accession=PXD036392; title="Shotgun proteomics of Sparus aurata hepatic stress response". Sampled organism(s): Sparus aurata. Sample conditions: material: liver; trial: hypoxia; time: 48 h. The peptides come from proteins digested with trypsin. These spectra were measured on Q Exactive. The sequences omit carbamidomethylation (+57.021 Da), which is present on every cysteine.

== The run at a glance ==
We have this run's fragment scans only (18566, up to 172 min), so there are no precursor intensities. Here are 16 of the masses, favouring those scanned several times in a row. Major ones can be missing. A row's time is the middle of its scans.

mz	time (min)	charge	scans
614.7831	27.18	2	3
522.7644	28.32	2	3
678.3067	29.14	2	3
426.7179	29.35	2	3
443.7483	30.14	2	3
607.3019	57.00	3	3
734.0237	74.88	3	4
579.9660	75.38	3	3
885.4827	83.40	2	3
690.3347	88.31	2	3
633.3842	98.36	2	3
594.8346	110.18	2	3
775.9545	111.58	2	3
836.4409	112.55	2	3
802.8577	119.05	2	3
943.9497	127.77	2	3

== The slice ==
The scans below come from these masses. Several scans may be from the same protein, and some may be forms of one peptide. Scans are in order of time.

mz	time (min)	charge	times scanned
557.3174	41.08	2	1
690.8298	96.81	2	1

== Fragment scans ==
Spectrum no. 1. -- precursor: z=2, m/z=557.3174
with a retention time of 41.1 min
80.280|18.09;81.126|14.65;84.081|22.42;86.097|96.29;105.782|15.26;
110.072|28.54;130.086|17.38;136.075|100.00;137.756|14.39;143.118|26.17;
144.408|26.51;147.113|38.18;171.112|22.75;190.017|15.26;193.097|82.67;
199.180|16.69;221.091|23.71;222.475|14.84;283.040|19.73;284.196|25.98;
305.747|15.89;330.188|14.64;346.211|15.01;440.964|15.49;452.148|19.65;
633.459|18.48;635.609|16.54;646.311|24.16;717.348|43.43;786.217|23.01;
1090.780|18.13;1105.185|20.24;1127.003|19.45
Sequence: GILIAGNEAQK [99%]
From: Complex I assembly factor ACAD9, mitochondrial (ACAD9, A0A671WD65)
Identified fragments: 84.081 (K-NH3 immonium) | 86.097 (L/I immonium) | 130.086 (y1-NH3) | 143.118 (a2) | 147.113 (y1) | 171.112 (b2) | 284.196 (b3) | 346.211 (y3) | 646.311 (y6) | 717.348 (y7)

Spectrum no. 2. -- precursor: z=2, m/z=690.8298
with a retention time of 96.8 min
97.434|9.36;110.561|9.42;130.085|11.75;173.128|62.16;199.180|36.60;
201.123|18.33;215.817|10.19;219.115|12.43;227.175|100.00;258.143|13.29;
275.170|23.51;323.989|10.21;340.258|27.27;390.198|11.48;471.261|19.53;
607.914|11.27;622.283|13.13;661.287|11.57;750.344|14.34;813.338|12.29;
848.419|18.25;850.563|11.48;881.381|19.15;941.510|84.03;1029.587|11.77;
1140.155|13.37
Sequence: ILSEGMDNCLTK [90%]
From: E3 ubiquitin-protein ligase MYCBP2 (MYCBP2, A0A671UVU0)
Identified fragments: 130.085 (y1-NH3) | 199.180 (a2) | 227.175 (b2) | 750.344 (y6) | 881.381 (y7)

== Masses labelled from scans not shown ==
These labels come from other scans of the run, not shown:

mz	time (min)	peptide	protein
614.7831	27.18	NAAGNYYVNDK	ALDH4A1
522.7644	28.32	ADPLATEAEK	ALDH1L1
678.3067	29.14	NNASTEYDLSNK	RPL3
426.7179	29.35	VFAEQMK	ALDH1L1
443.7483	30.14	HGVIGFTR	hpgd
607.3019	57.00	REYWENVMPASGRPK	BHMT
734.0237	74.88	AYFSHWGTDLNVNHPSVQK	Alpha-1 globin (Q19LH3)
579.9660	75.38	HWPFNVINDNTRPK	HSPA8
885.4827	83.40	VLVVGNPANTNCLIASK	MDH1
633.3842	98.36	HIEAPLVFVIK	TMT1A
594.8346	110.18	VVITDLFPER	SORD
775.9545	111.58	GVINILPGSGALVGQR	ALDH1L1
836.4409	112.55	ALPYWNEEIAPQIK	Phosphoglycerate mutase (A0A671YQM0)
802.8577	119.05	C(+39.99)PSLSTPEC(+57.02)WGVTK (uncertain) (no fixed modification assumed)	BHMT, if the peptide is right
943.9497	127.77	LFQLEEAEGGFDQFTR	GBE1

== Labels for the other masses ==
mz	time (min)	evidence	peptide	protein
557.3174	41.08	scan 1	GILIAGNEAQK	ACAD9
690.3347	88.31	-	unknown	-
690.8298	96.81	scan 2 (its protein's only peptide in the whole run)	ILSEGMDNCLTK	MYCBP2 (rests on one peptide)